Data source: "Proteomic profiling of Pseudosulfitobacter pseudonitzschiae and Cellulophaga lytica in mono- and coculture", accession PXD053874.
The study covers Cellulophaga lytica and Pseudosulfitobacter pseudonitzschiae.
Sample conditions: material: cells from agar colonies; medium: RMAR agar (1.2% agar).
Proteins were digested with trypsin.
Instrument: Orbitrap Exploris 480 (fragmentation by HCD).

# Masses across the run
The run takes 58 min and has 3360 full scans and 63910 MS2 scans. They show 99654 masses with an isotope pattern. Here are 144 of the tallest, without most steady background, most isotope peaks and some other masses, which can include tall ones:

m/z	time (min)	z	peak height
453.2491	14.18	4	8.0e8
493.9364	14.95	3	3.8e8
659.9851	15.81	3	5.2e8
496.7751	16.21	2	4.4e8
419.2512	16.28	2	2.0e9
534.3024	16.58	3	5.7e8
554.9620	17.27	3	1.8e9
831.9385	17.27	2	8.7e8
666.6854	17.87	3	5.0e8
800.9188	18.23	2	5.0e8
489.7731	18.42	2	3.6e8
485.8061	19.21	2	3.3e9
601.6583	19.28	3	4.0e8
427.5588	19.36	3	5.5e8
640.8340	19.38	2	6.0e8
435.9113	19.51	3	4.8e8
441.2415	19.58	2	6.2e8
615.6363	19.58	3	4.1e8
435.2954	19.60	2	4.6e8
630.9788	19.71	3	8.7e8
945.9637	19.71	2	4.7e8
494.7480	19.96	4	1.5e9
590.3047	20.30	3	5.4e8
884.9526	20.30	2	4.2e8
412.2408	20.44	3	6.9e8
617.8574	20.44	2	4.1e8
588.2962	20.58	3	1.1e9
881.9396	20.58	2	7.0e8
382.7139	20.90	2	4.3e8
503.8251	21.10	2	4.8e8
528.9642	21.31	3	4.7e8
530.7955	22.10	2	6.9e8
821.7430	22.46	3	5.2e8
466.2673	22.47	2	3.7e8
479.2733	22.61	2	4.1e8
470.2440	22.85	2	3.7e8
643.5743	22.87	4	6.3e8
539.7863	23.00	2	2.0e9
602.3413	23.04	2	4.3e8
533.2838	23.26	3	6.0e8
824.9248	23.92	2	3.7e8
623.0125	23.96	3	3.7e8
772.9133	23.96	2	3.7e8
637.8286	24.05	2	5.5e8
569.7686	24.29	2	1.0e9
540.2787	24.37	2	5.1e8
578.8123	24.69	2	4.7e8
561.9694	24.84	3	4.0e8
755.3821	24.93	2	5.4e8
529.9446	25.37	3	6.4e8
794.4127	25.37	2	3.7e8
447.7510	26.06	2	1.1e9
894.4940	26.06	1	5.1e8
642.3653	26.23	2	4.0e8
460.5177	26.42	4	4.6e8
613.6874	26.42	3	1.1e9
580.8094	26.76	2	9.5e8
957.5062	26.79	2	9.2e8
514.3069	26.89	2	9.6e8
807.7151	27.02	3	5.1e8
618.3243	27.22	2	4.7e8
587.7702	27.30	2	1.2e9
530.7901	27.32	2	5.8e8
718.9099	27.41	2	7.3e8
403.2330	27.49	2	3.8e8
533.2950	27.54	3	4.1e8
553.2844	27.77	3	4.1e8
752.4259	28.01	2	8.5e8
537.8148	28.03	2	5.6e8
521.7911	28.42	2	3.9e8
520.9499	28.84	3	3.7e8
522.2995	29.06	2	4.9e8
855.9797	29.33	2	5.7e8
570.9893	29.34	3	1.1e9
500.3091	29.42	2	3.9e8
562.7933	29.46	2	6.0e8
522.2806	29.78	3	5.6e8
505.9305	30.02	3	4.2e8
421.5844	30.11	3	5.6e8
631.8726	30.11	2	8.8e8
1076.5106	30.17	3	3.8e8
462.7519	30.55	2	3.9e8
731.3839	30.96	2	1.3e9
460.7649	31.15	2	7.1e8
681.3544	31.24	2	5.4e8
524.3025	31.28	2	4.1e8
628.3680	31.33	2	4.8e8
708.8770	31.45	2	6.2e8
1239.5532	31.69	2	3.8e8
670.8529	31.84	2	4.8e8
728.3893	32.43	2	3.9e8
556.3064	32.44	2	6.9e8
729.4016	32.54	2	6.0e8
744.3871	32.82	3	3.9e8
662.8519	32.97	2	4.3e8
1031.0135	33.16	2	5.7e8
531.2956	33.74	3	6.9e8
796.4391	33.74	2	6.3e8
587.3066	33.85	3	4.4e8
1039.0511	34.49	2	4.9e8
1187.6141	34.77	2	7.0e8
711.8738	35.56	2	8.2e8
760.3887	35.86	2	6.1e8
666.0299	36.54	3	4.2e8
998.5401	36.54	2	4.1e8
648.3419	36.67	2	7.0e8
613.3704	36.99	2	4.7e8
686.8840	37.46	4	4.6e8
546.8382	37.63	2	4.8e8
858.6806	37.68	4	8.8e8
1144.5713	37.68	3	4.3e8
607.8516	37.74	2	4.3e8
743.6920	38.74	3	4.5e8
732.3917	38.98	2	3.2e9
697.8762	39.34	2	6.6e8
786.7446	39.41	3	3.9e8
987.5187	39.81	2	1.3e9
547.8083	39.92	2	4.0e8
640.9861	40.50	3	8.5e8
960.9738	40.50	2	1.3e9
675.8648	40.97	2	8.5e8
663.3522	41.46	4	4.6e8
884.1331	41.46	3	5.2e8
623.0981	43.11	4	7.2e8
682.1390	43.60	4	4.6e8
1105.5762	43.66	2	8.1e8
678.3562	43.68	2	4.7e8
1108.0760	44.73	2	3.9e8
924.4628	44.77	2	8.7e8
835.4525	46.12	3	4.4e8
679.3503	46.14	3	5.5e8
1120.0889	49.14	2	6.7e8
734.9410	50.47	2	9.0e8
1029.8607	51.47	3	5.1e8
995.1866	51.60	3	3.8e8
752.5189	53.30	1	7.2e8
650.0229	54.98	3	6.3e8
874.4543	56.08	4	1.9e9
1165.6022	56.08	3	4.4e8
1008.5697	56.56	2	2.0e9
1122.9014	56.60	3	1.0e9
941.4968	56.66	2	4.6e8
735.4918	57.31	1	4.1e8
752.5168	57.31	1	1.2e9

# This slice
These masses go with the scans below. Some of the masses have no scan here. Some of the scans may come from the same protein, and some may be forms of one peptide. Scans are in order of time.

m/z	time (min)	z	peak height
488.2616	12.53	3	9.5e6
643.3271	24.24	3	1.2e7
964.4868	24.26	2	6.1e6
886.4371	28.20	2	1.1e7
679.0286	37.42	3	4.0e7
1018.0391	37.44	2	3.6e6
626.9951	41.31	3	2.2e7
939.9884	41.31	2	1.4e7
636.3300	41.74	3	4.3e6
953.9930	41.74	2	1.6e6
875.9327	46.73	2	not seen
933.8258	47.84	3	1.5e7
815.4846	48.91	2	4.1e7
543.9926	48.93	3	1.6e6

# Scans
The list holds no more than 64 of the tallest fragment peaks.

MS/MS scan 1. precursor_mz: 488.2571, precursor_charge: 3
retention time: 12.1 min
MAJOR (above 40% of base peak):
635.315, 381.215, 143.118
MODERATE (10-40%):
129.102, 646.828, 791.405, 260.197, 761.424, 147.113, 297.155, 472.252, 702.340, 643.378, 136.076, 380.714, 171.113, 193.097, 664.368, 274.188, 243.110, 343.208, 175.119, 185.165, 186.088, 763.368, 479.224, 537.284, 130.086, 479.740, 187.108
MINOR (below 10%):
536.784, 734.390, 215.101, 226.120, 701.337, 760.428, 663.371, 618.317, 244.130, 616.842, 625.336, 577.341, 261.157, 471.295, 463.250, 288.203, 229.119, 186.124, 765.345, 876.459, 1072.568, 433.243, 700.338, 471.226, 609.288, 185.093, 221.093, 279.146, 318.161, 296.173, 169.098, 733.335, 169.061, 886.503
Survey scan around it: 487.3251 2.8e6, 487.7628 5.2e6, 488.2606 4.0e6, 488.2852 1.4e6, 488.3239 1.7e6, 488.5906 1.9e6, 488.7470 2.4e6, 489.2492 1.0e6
Candidate peptides: unidentified
Several fragments fit a peptide of similar m/z: ANGVYEAPR/2 at m/z 488.75, with y1 175.119 | b2 186.088 | b3 243.110 | y3 343.208 | y4 472.252 | y5 635.315 | y7 791.405

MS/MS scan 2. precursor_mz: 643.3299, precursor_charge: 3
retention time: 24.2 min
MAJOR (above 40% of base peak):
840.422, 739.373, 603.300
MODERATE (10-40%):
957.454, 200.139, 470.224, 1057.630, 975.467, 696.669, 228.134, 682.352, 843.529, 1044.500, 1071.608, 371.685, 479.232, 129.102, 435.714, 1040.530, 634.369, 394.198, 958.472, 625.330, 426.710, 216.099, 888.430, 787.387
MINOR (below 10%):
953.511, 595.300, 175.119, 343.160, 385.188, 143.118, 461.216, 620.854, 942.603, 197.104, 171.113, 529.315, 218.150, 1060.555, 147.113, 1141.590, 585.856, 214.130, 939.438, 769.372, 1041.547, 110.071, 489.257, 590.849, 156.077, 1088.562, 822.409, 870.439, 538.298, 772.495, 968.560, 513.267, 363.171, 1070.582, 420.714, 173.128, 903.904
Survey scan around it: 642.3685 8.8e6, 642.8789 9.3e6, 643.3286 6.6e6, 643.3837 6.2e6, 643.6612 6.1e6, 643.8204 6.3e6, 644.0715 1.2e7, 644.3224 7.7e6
Candidate peptides: {"RQGFNPSTSITGGSSIYR": 0.99}
Source protein: TonB-dependent receptor plug (Celly_0667, F0RBA0)
Peak identities: y8 840.422 | y7 739.373 | b5 603.300 | b9-H2O 957.454 | b9 975.467 | y6 682.352 | b9-H2O²⁺ 479.232 | b8-H2O²⁺ 435.714 | y10 1040.530 | b7²⁺ 394.198 | y5 625.330 | TGG internal 216.099 | b8 888.430 | b7 787.387 | y9 953.511 | b11²⁺ 595.300 | y1 175.119 | b7-H2O²⁺ 385.188 | a10 1060.555 | y11 1141.590 | b7-H2O 769.372 | b4 489.257 | b10 1088.562 | y16²⁺ 822.409 | y4 538.298 | y8²⁺ 420.714

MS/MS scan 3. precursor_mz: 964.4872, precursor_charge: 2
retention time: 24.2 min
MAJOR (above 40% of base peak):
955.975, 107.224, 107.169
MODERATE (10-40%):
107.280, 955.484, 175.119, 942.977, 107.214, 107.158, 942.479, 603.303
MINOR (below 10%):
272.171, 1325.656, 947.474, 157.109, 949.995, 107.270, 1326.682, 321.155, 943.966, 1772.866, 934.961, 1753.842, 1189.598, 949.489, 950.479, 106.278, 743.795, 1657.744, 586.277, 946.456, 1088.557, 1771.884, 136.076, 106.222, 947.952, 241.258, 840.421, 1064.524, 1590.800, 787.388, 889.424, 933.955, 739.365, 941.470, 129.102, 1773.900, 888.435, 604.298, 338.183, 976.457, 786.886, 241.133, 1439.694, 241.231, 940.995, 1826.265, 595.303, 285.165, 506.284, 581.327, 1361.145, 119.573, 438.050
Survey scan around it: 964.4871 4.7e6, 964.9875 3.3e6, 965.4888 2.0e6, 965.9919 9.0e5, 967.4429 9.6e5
The same neutral mass as scan 2, at another charge and at about the same time. Recurring here: scan 2's b5, b7, b8, b10, b11²⁺, y1, y7 and y8.
Candidate peptides: {"RQGFNPSTSITGGSSIYR": 0.99}
Source protein: TonB-dependent receptor plug (Celly_0667, F0RBA0)
Peak identities: prec-NH3²⁺ 955.975 | prec-H2O²⁺ 955.484 | y1 175.119 | b5 603.303 | y13 1325.656 | y1-H2O 157.109 | y2-NH3 321.155 | b17 1753.842 | b11 1189.598 | b5-NH3 586.277 | b10 1088.557 | y17 1771.884 | immonium Y 136.076 | y8 840.421 | b16 1590.800 | b7 787.388 | y7 739.365 | b8 888.435 | y2 338.183 | b16-H2O²⁺ 786.886 | y14 1439.694 | b11²⁺ 595.303 | b2 285.165

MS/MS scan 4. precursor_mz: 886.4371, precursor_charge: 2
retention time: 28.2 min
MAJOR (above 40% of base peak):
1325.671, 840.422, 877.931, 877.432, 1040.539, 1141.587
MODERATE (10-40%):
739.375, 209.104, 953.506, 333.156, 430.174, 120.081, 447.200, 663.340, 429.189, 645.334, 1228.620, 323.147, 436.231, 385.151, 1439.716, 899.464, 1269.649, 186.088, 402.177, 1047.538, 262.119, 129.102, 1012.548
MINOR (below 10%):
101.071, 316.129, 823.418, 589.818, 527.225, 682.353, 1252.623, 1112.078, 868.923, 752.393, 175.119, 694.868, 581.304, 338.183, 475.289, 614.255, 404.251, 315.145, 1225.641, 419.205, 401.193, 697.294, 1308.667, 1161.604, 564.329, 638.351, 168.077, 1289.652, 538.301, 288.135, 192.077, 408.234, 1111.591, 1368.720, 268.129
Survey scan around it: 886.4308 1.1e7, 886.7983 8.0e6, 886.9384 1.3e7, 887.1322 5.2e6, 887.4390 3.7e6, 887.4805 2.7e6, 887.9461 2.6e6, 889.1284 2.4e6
Relative to scan 3, the neutral mass is about 156.10 Da lighter. Recurring here: that scan's y1, y2, y7, y8, y13 and y14. Shifted by that mass: that scan's b5 to 447.200 (b4 here).
Candidate peptides: {"QGFNPSTSITGGSSIYR": 0.99}
Source protein: TonB-dependent receptor plug (Celly_0667, F0RBA0)
Peak identities: y13 1325.671 | y8 840.422 | prec-NH3²⁺ 877.931 | prec-H2O²⁺ 877.432 | y10 1040.539 | y11 1141.587 | y7 739.375 | y9 953.506 | b3 333.156 | b4-NH3 430.174 | immonium F 120.081 | b4 447.200 | y13²⁺ 663.340 | b4-H2O 429.189 | y12 1228.620 | y14 1439.716 | b2 186.088 | FN internal 262.119 | a1 101.071 | b3-NH3 316.129 | b5-NH3 527.225 | y6 682.353 | y1 175.119 | y2 338.183 | b6-NH3 614.255 | b3-H2O 315.145 | a4 419.205 | b2-H2O 168.077 | y4 538.301
Looks chimeric with: AHNIKPGVATGDQVQEIFNYAKEK/3 at m/z 886.46, with b2 209.104 | b3 323.147 | y3 404.251 | b4 436.231 | y4 475.289 | b5 564.329 | y5 638.351 | y6 752.393 | y7 899.464 | y8 1012.548 | b12 1161.604 | y10 1269.649 | y11 1368.720

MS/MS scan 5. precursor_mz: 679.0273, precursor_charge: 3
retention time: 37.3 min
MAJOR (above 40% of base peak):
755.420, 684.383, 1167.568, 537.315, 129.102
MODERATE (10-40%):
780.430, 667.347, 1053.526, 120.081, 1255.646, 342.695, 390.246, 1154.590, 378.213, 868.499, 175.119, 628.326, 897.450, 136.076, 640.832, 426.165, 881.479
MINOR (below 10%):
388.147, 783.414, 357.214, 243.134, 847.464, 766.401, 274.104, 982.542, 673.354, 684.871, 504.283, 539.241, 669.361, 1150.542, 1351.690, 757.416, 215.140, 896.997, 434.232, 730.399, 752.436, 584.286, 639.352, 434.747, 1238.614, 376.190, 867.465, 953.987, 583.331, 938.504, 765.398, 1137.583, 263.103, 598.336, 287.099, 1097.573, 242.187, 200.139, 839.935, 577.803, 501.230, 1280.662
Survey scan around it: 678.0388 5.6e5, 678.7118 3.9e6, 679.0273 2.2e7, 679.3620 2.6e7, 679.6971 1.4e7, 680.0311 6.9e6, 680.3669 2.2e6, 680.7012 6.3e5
Candidate peptides: {"KLDFYITGDNLAFFSKR": 0.99}
Source protein: TonB-dependent receptor plug (Celly_0667, F0RBA0)
Peak identities: y6 755.420 | y5 684.383 | b10 1167.568 | y4 537.315 | b6 780.430 | b5 667.347 | b9 1053.526 | immonium F 120.081 | y11 1255.646 | y5²⁺ 342.695 | y3 390.246 | y10 1154.590 | y6²⁺ 378.213 | y7 868.499 | y1 175.119 | y11²⁺ 628.326 | y15²⁺ 897.450 | immonium Y 136.076 | b11²⁺ 640.832 | DFY internal 426.165 | b7 881.479 | TGDN internal 388.147 | b3 357.214 | y13²⁺ 766.401 | TGD internal 274.104 | y8 982.542 | prec-NH3³⁺ 673.354 | y12²⁺ 684.871 | b4 504.283 | b10-NH3 1150.542 | b12 1351.690 | IT internal 215.140 | a6 752.436 | b10²⁺ 584.286 | a5 639.352 | y11-NH3 1238.614 | LDF internal 376.190 | y16²⁺ 953.987 | b8 938.504 | DF internal 263.103 | GDN internal 287.099 | y9 1097.573 | b2 242.187 | y14²⁺ 839.935 | y10²⁺ 577.803 | b11 1280.662

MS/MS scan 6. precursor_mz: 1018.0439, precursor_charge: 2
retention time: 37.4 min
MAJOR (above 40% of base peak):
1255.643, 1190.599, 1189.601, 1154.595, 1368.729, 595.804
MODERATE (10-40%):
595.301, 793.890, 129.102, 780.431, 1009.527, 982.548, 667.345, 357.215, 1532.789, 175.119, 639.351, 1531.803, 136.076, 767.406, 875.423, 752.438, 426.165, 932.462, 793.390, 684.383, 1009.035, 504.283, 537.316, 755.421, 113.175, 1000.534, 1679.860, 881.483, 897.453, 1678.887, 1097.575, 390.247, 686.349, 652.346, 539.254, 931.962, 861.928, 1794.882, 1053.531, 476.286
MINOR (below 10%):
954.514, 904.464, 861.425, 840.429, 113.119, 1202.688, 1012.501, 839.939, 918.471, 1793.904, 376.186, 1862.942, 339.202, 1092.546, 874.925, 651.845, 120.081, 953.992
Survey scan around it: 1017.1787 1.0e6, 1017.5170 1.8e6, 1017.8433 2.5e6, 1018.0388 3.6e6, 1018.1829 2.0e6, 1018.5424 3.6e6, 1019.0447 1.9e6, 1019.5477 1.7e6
The same neutral mass as scan 5, in a different charge state and at about the same time. Recurring here: scan 5's y6, y8, y9, y10, y11, y14²⁺, y15²⁺ and y16²⁺.
Candidate peptides: {"KLDFYITGDNLAFFSKR": 0.99}
Source protein: TonB-dependent receptor plug (Celly_0667, F0RBA0)
Peak identities: y11 1255.643 | y10 1154.595 | y12 1368.729 | b6 780.431 | prec-NH3²⁺ 1009.527 | y8 982.548 | b5 667.345 | b3 357.215 | y1 175.119 | a5 639.351 | y13 1531.803 | immonium Y 136.076 | a6 752.438 | DFY internal 426.165 | y5 684.383 | prec-H2O²⁺ 1009.035 | b4 504.283 | y4 537.316 | y6 755.421 | b7 881.483 | y15²⁺ 897.453 | y14 1678.887 | y9 1097.575 | y3 390.247 | LDFY internal 539.254 | b9 1053.531 | a4 476.286 | y14²⁺ 839.939 | y15 1793.904 | LDF internal 376.186 | b3-H2O 339.202 | immonium F 120.081 | y16²⁺ 953.992

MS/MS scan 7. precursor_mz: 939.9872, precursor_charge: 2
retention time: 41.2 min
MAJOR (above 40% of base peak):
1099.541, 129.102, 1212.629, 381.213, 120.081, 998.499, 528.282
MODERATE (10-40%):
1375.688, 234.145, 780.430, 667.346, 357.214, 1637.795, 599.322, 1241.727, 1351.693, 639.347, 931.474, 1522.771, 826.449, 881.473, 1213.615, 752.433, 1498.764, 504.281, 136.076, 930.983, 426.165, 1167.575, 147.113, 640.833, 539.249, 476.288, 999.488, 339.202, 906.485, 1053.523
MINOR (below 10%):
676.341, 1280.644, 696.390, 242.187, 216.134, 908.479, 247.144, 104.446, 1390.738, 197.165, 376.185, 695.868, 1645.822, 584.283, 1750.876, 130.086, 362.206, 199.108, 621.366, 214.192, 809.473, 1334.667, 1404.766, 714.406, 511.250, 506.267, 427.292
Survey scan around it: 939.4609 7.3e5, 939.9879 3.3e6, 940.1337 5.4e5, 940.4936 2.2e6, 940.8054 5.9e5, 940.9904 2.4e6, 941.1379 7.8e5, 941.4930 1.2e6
Compared with scan 5, the neutral mass is about 156.10 Da lighter. Recurring here: scan 5's b6, b7, b9, b10, b10²⁺, b11, b11²⁺ and b12. Shifted by that mass: scan 5's y3 to 234.145 (y2 here), y4 to 381.213 (y3 here), y5 to 528.282 (y4 here), y6 to 599.322 (y5 here), y8 to 826.449 (y7 here).
Candidate peptides: {"KLDFYITGDNLAFFSK": 0.99}
Source protein: TonB-dependent receptor plug (Celly_0667, F0RBA0)
Peak identities: y10 1099.541 | y1-H2O 129.102 | y11 1212.629 | y3 381.213 | immonium F 120.081 | y9 998.499 | y4 528.282 | y12 1375.688 | y2 234.145 | b6 780.430 | b5 667.346 | b3 357.214 | y14 1637.795 | y5 599.322 | b12 1351.693 | a5 639.347 | prec-NH3²⁺ 931.474 | y13 1522.771 | y7 826.449 | b7 881.473 | a6 752.433 | b13 1498.764 | b4 504.281 | immonium Y 136.076 | prec-H2O²⁺ 930.983 | DFY internal 426.165 | b10 1167.575 | y1 147.113 | b11²⁺ 640.833 | LDFY internal 539.249 | a4 476.288 | b3-H2O 339.202 | b9 1053.523 | b12²⁺ 676.341 | b11 1280.644 | b2 242.187 | y2-H2O 216.134 | LDF internal 376.185 | b14 1645.822 | b10²⁺ 584.283 | y15 1750.876 | y1-NH3 130.086 | a2 214.192 | b12-NH3 1334.667 | y4-NH3 511.250

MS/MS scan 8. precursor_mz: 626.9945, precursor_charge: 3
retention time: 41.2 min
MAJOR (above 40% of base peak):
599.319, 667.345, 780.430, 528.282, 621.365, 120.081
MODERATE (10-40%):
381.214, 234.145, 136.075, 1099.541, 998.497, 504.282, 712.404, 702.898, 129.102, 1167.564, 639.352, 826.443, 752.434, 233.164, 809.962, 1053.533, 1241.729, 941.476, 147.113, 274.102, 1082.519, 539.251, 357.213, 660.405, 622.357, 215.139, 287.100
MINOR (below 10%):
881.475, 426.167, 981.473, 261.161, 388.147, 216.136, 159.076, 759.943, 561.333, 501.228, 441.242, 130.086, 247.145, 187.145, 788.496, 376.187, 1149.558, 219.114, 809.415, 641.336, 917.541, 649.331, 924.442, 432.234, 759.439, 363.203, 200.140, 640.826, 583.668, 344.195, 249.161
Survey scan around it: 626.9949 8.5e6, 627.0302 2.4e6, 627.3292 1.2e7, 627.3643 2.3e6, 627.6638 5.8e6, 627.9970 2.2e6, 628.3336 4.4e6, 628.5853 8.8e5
Same neutral mass as scan 7, at another charge and at about the same time. Recurring here: scan 7's y1, y2, y3, y4, y5, y7, y9 and y10.
Candidate peptides: {"KLDFYITGDNLAFFSK": 0.99}
Source protein: TonB-dependent receptor plug (Celly_0667, F0RBA0)
Peak identities: y5 599.319 | b5 667.345 | b6 780.430 | y4 528.282 | immonium F 120.081 | y3 381.214 | y2 234.145 | immonium Y 136.075 | y10 1099.541 | y9 998.497 | b4 504.282 | y6 712.404 | y1-H2O 129.102 | b10 1167.564 | a5 639.352 | y7 826.443 | a6 752.434 | b9 1053.533 | y8 941.476 | y1 147.113 | TGD internal 274.102 | y10-NH3 1082.519 | LDFY internal 539.251 | b3 357.213 | IT internal 215.139 | GDN internal 287.100 | b7 881.475 | DFY internal 426.167 | y9-NH3 981.473 | TGDN internal 388.147 | y2-H2O 216.136 | TG internal 159.076 | b7²⁺ 441.242 | y1-NH3 130.086 | IT-CO internal 187.145 | LDF internal 376.187 | b10-H2O 1149.558 | AF internal 219.114 | y7-NH3 809.415 | b5-H2O 649.331 | y8-NH3 924.442 | b7-H2O²⁺ 432.234 | y3-H2O 363.203 | b11²⁺ 640.826
Looks chimeric with: LFTLYPNLEKVATTLR/3 at m/z 627.03, with b2 261.161 | y5 561.333 | y6 660.405 | y7 788.496 | y8 917.541 | y11 1241.729

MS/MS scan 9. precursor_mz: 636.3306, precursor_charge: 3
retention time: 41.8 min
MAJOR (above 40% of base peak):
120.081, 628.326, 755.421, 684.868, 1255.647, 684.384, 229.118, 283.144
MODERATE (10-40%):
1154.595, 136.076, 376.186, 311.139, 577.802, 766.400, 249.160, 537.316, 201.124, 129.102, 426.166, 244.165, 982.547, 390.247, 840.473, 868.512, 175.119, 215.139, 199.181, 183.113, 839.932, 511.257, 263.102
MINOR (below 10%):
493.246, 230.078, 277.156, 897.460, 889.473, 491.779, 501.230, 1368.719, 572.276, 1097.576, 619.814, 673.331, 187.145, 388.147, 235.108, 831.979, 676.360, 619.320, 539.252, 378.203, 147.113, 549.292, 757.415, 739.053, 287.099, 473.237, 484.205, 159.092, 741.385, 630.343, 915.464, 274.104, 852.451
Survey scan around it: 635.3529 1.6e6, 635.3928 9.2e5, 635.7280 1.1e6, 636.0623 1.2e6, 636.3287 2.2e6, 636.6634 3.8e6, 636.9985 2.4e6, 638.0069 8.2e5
Compared with scan 5, the neutral mass is about 128.09 Da lighter. Shared peaks include scan 5's y9, y10, y10²⁺, y11, y11²⁺, y12²⁺, y13²⁺ and y14²⁺. Shifted by that mass: that scan's b3 to 229.118 (b2 here), b4 to 376.186 (b3 here), b5 to 539.252 (b4 here).
Candidate peptides: {"LDFYITGDNLAFFSKR": 0.99}
Source protein: TonB-dependent receptor plug (Celly_0667, F0RBA0)
Peak identities: immonium F 120.081 | y11²⁺ 628.326 | y6 755.421 | y12²⁺ 684.868 | y11 1255.647 | y5 684.384 | b2 229.118 | FY-CO internal 283.144 | y10 1154.595 | immonium Y 136.076 | b3 376.186 | FY internal 311.139 | y10²⁺ 577.802 | y13²⁺ 766.400 | YI-CO internal 249.160 | y4 537.316 | a2 201.124 | DFY internal 426.166 | y8 982.547 | y3 390.247 | y7 868.512 | y1 175.119 | IT internal 215.139 | y14²⁺ 839.932 | a4 511.257 | DF internal 263.102 | DN internal 230.078 | YI internal 277.156 | y8²⁺ 491.779 | y12 1368.719 | y9 1097.576 | y11-NH3²⁺ 619.814 | IT-CO internal 187.145 | TGDN internal 388.147 | FS internal 235.108 | y12-NH3²⁺ 676.360 | y11-H2O²⁺ 619.320 | b4 539.252 | YIT internal 378.203 | y9²⁺ 549.292 | GDN internal 287.099 | TGD internal 274.104

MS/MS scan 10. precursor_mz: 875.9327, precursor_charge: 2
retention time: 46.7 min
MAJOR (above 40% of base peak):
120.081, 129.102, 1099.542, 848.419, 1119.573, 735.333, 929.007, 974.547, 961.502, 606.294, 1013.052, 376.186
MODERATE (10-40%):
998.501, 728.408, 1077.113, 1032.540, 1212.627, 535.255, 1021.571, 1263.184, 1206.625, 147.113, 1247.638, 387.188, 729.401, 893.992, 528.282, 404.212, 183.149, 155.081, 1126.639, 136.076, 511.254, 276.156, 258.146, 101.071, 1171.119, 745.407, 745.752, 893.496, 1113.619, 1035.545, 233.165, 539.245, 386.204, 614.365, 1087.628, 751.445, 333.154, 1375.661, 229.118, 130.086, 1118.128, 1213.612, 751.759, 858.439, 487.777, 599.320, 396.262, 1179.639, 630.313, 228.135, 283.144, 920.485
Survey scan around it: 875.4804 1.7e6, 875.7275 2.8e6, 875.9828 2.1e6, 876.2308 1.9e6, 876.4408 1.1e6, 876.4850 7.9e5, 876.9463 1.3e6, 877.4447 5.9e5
Relative to scan 7, the neutral mass is about 128.11 Da lighter. The peaks in common include that scan's y1, y4, y5, y9, y10 and y11. Moved by the same mass: that scan's b5 to 539.245 (b4 here).
Candidate peptides: {"LDFYITGDNLAFFSK": 0.90}
Source protein: TonB-dependent receptor plug (Celly_0667, F0RBA0)
Peak identities: immonium F 120.081 | y1-H2O 129.102 | y10 1099.542 | b3 376.186 | y9 998.501 | y11 1212.627 | y1 147.113 | ITGD internal 387.188 | y4 528.282 | immonium Y 136.076 | y4-NH3 511.254 | b4 539.245 | b2 229.118 | y1-NH3 130.086 | y5 599.320

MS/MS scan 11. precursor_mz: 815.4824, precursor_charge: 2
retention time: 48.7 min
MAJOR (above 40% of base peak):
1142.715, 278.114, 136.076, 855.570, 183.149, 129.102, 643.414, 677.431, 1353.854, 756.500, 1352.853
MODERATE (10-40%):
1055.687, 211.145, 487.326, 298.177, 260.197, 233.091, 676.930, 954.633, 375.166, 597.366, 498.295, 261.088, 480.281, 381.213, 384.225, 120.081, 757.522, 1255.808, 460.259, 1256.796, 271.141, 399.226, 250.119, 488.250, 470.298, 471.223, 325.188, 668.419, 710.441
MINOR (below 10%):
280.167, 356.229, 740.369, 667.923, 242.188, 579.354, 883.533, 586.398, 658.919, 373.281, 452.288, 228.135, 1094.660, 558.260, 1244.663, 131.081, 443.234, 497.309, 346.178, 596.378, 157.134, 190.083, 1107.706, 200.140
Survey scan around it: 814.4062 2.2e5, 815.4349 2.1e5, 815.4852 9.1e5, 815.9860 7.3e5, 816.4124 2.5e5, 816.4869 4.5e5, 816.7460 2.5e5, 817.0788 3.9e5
Candidate peptides: {"YNPLSTVVLGVNLKL": 0.99}
Source protein: TonB-dependent receptor plug (Celly_0667, F0RBA0)
Peak identities: y11 1142.715 | b2 278.114 | immonium Y 136.076 | y8 855.570 | PL-CO internal 183.149 | y6 643.414 | y13 13C 1353.854 | y7 756.500 | y13 1352.853 | y10 1055.687 | PL internal 211.145 | y4 487.326 | PLS internal 298.177 | y2 260.197 | y13²⁺ 676.930 | y9 954.633 | b3 375.166 | PLSTV internal 498.295 | b2-NH3 261.088 | LGVN internal 384.225 | y12 1255.808 | a4 460.259 | GVN internal 271.141 | PLST internal 399.226 | a2 250.119 | b4 488.250 | y4-NH3 470.298 | b4-NH3 471.223 | NPL internal 325.188 | y13-NH3²⁺ 668.419 | PLS-H2O internal 280.167 | NLK internal 356.229 | y13-H2O²⁺ 667.923 | y2-H2O 242.188 | y5 586.398 | y3 373.281 | NL internal 228.135 | b5-NH3 558.260 | NL-CO internal 200.140

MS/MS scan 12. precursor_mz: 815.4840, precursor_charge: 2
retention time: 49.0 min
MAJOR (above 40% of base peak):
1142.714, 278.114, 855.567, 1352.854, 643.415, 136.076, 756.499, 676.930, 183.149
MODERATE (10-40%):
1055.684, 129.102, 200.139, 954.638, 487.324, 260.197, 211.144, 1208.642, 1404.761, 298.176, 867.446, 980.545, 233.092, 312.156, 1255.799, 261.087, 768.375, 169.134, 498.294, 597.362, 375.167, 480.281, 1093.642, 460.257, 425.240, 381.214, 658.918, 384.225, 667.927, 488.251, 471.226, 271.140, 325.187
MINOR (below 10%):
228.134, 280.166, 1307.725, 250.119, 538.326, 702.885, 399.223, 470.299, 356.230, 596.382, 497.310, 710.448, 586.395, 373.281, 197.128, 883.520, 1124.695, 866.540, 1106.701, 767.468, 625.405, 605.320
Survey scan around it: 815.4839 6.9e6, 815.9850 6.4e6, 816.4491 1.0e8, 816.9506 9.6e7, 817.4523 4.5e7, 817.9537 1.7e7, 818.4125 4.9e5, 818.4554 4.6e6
The same precursor as scan 11 and at about the same time. The peaks in common include scan 11's y7, y8, y9, y10, y11, y12, y13 and y13²⁺.
Candidate peptides: {"YNPLSTVVLGVNLKL": 0.99}
Source protein: TonB-dependent receptor plug (Celly_0667, F0RBA0)
Peak identities: y11 1142.714 | b2 278.114 | y8 855.567 | y13 1352.854 | y6 643.415 | immonium Y 136.076 | y7 756.499 | y13²⁺ 676.930 | PL-CO internal 183.149 | y10 1055.684 | y9 954.638 | y4 487.324 | y2 260.197 | PL internal 211.144 | PLS internal 298.176 | y12 1255.799 | b2-NH3 261.087 | PLSTV internal 498.294 | PLSTVV internal 597.362 | b3 375.167 | a4 460.257 | LGVN internal 384.225 | y13-H2O²⁺ 667.927 | b4 488.251 | b4-NH3 471.226 | GVN internal 271.140 | PLS-H2O internal 280.166 | a2 250.119 | PLST internal 399.223 | y4-NH3 470.299 | NLK internal 356.230 | y5 586.395 | y3 373.281 | y11-H2O 1124.695
Looks chimeric with: NLPVDLLVYDLETK/2 at m/z 816.45, with b2 228.134 | b3 325.187 | y6 768.375 | y7 867.446 | y10 1208.642 | y12 1404.761

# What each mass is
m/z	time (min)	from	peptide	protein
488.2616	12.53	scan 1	no label	-
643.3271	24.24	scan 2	RQGFNPSTSITGGSSIYR	TonB-dependent receptor plug (F0RBA0)
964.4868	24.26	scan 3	RQGFNPSTSITGGSSIYR	TonB-dependent receptor plug (F0RBA0)
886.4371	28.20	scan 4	QGFNPSTSITGGSSIYR	TonB-dependent receptor plug (F0RBA0)
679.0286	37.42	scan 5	KLDFYITGDNLAFFSKR	TonB-dependent receptor plug (F0RBA0)
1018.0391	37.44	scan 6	KLDFYITGDNLAFFSKR	TonB-dependent receptor plug (F0RBA0)
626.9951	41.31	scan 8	KLDFYITGDNLAFFSK	TonB-dependent receptor plug (F0RBA0)
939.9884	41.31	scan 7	KLDFYITGDNLAFFSK	TonB-dependent receptor plug (F0RBA0)
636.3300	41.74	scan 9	LDFYITGDNLAFFSKR	TonB-dependent receptor plug (F0RBA0)
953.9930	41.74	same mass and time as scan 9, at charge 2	LDFYITGDNLAFFSKR	TonB-dependent receptor plug (F0RBA0)
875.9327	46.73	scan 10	LDFYITGDNLAFFSK	TonB-dependent receptor plug (F0RBA0)
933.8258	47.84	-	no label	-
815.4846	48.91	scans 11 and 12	YNPLSTVVLGVNLKL	TonB-dependent receptor plug (F0RBA0)
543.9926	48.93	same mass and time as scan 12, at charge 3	YNPLSTVVLGVNLKL	TonB-dependent receptor plug (F0RBA0)

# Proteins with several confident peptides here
- Scans 2, 3, 4, 5, 6, 7, 8, 9, 10, 11 and 12: 7 peptides of TonB-dependent receptor plug (Celly_0667, F0RBA0). These scans cover residues 1039-1087 of its 1087 residues.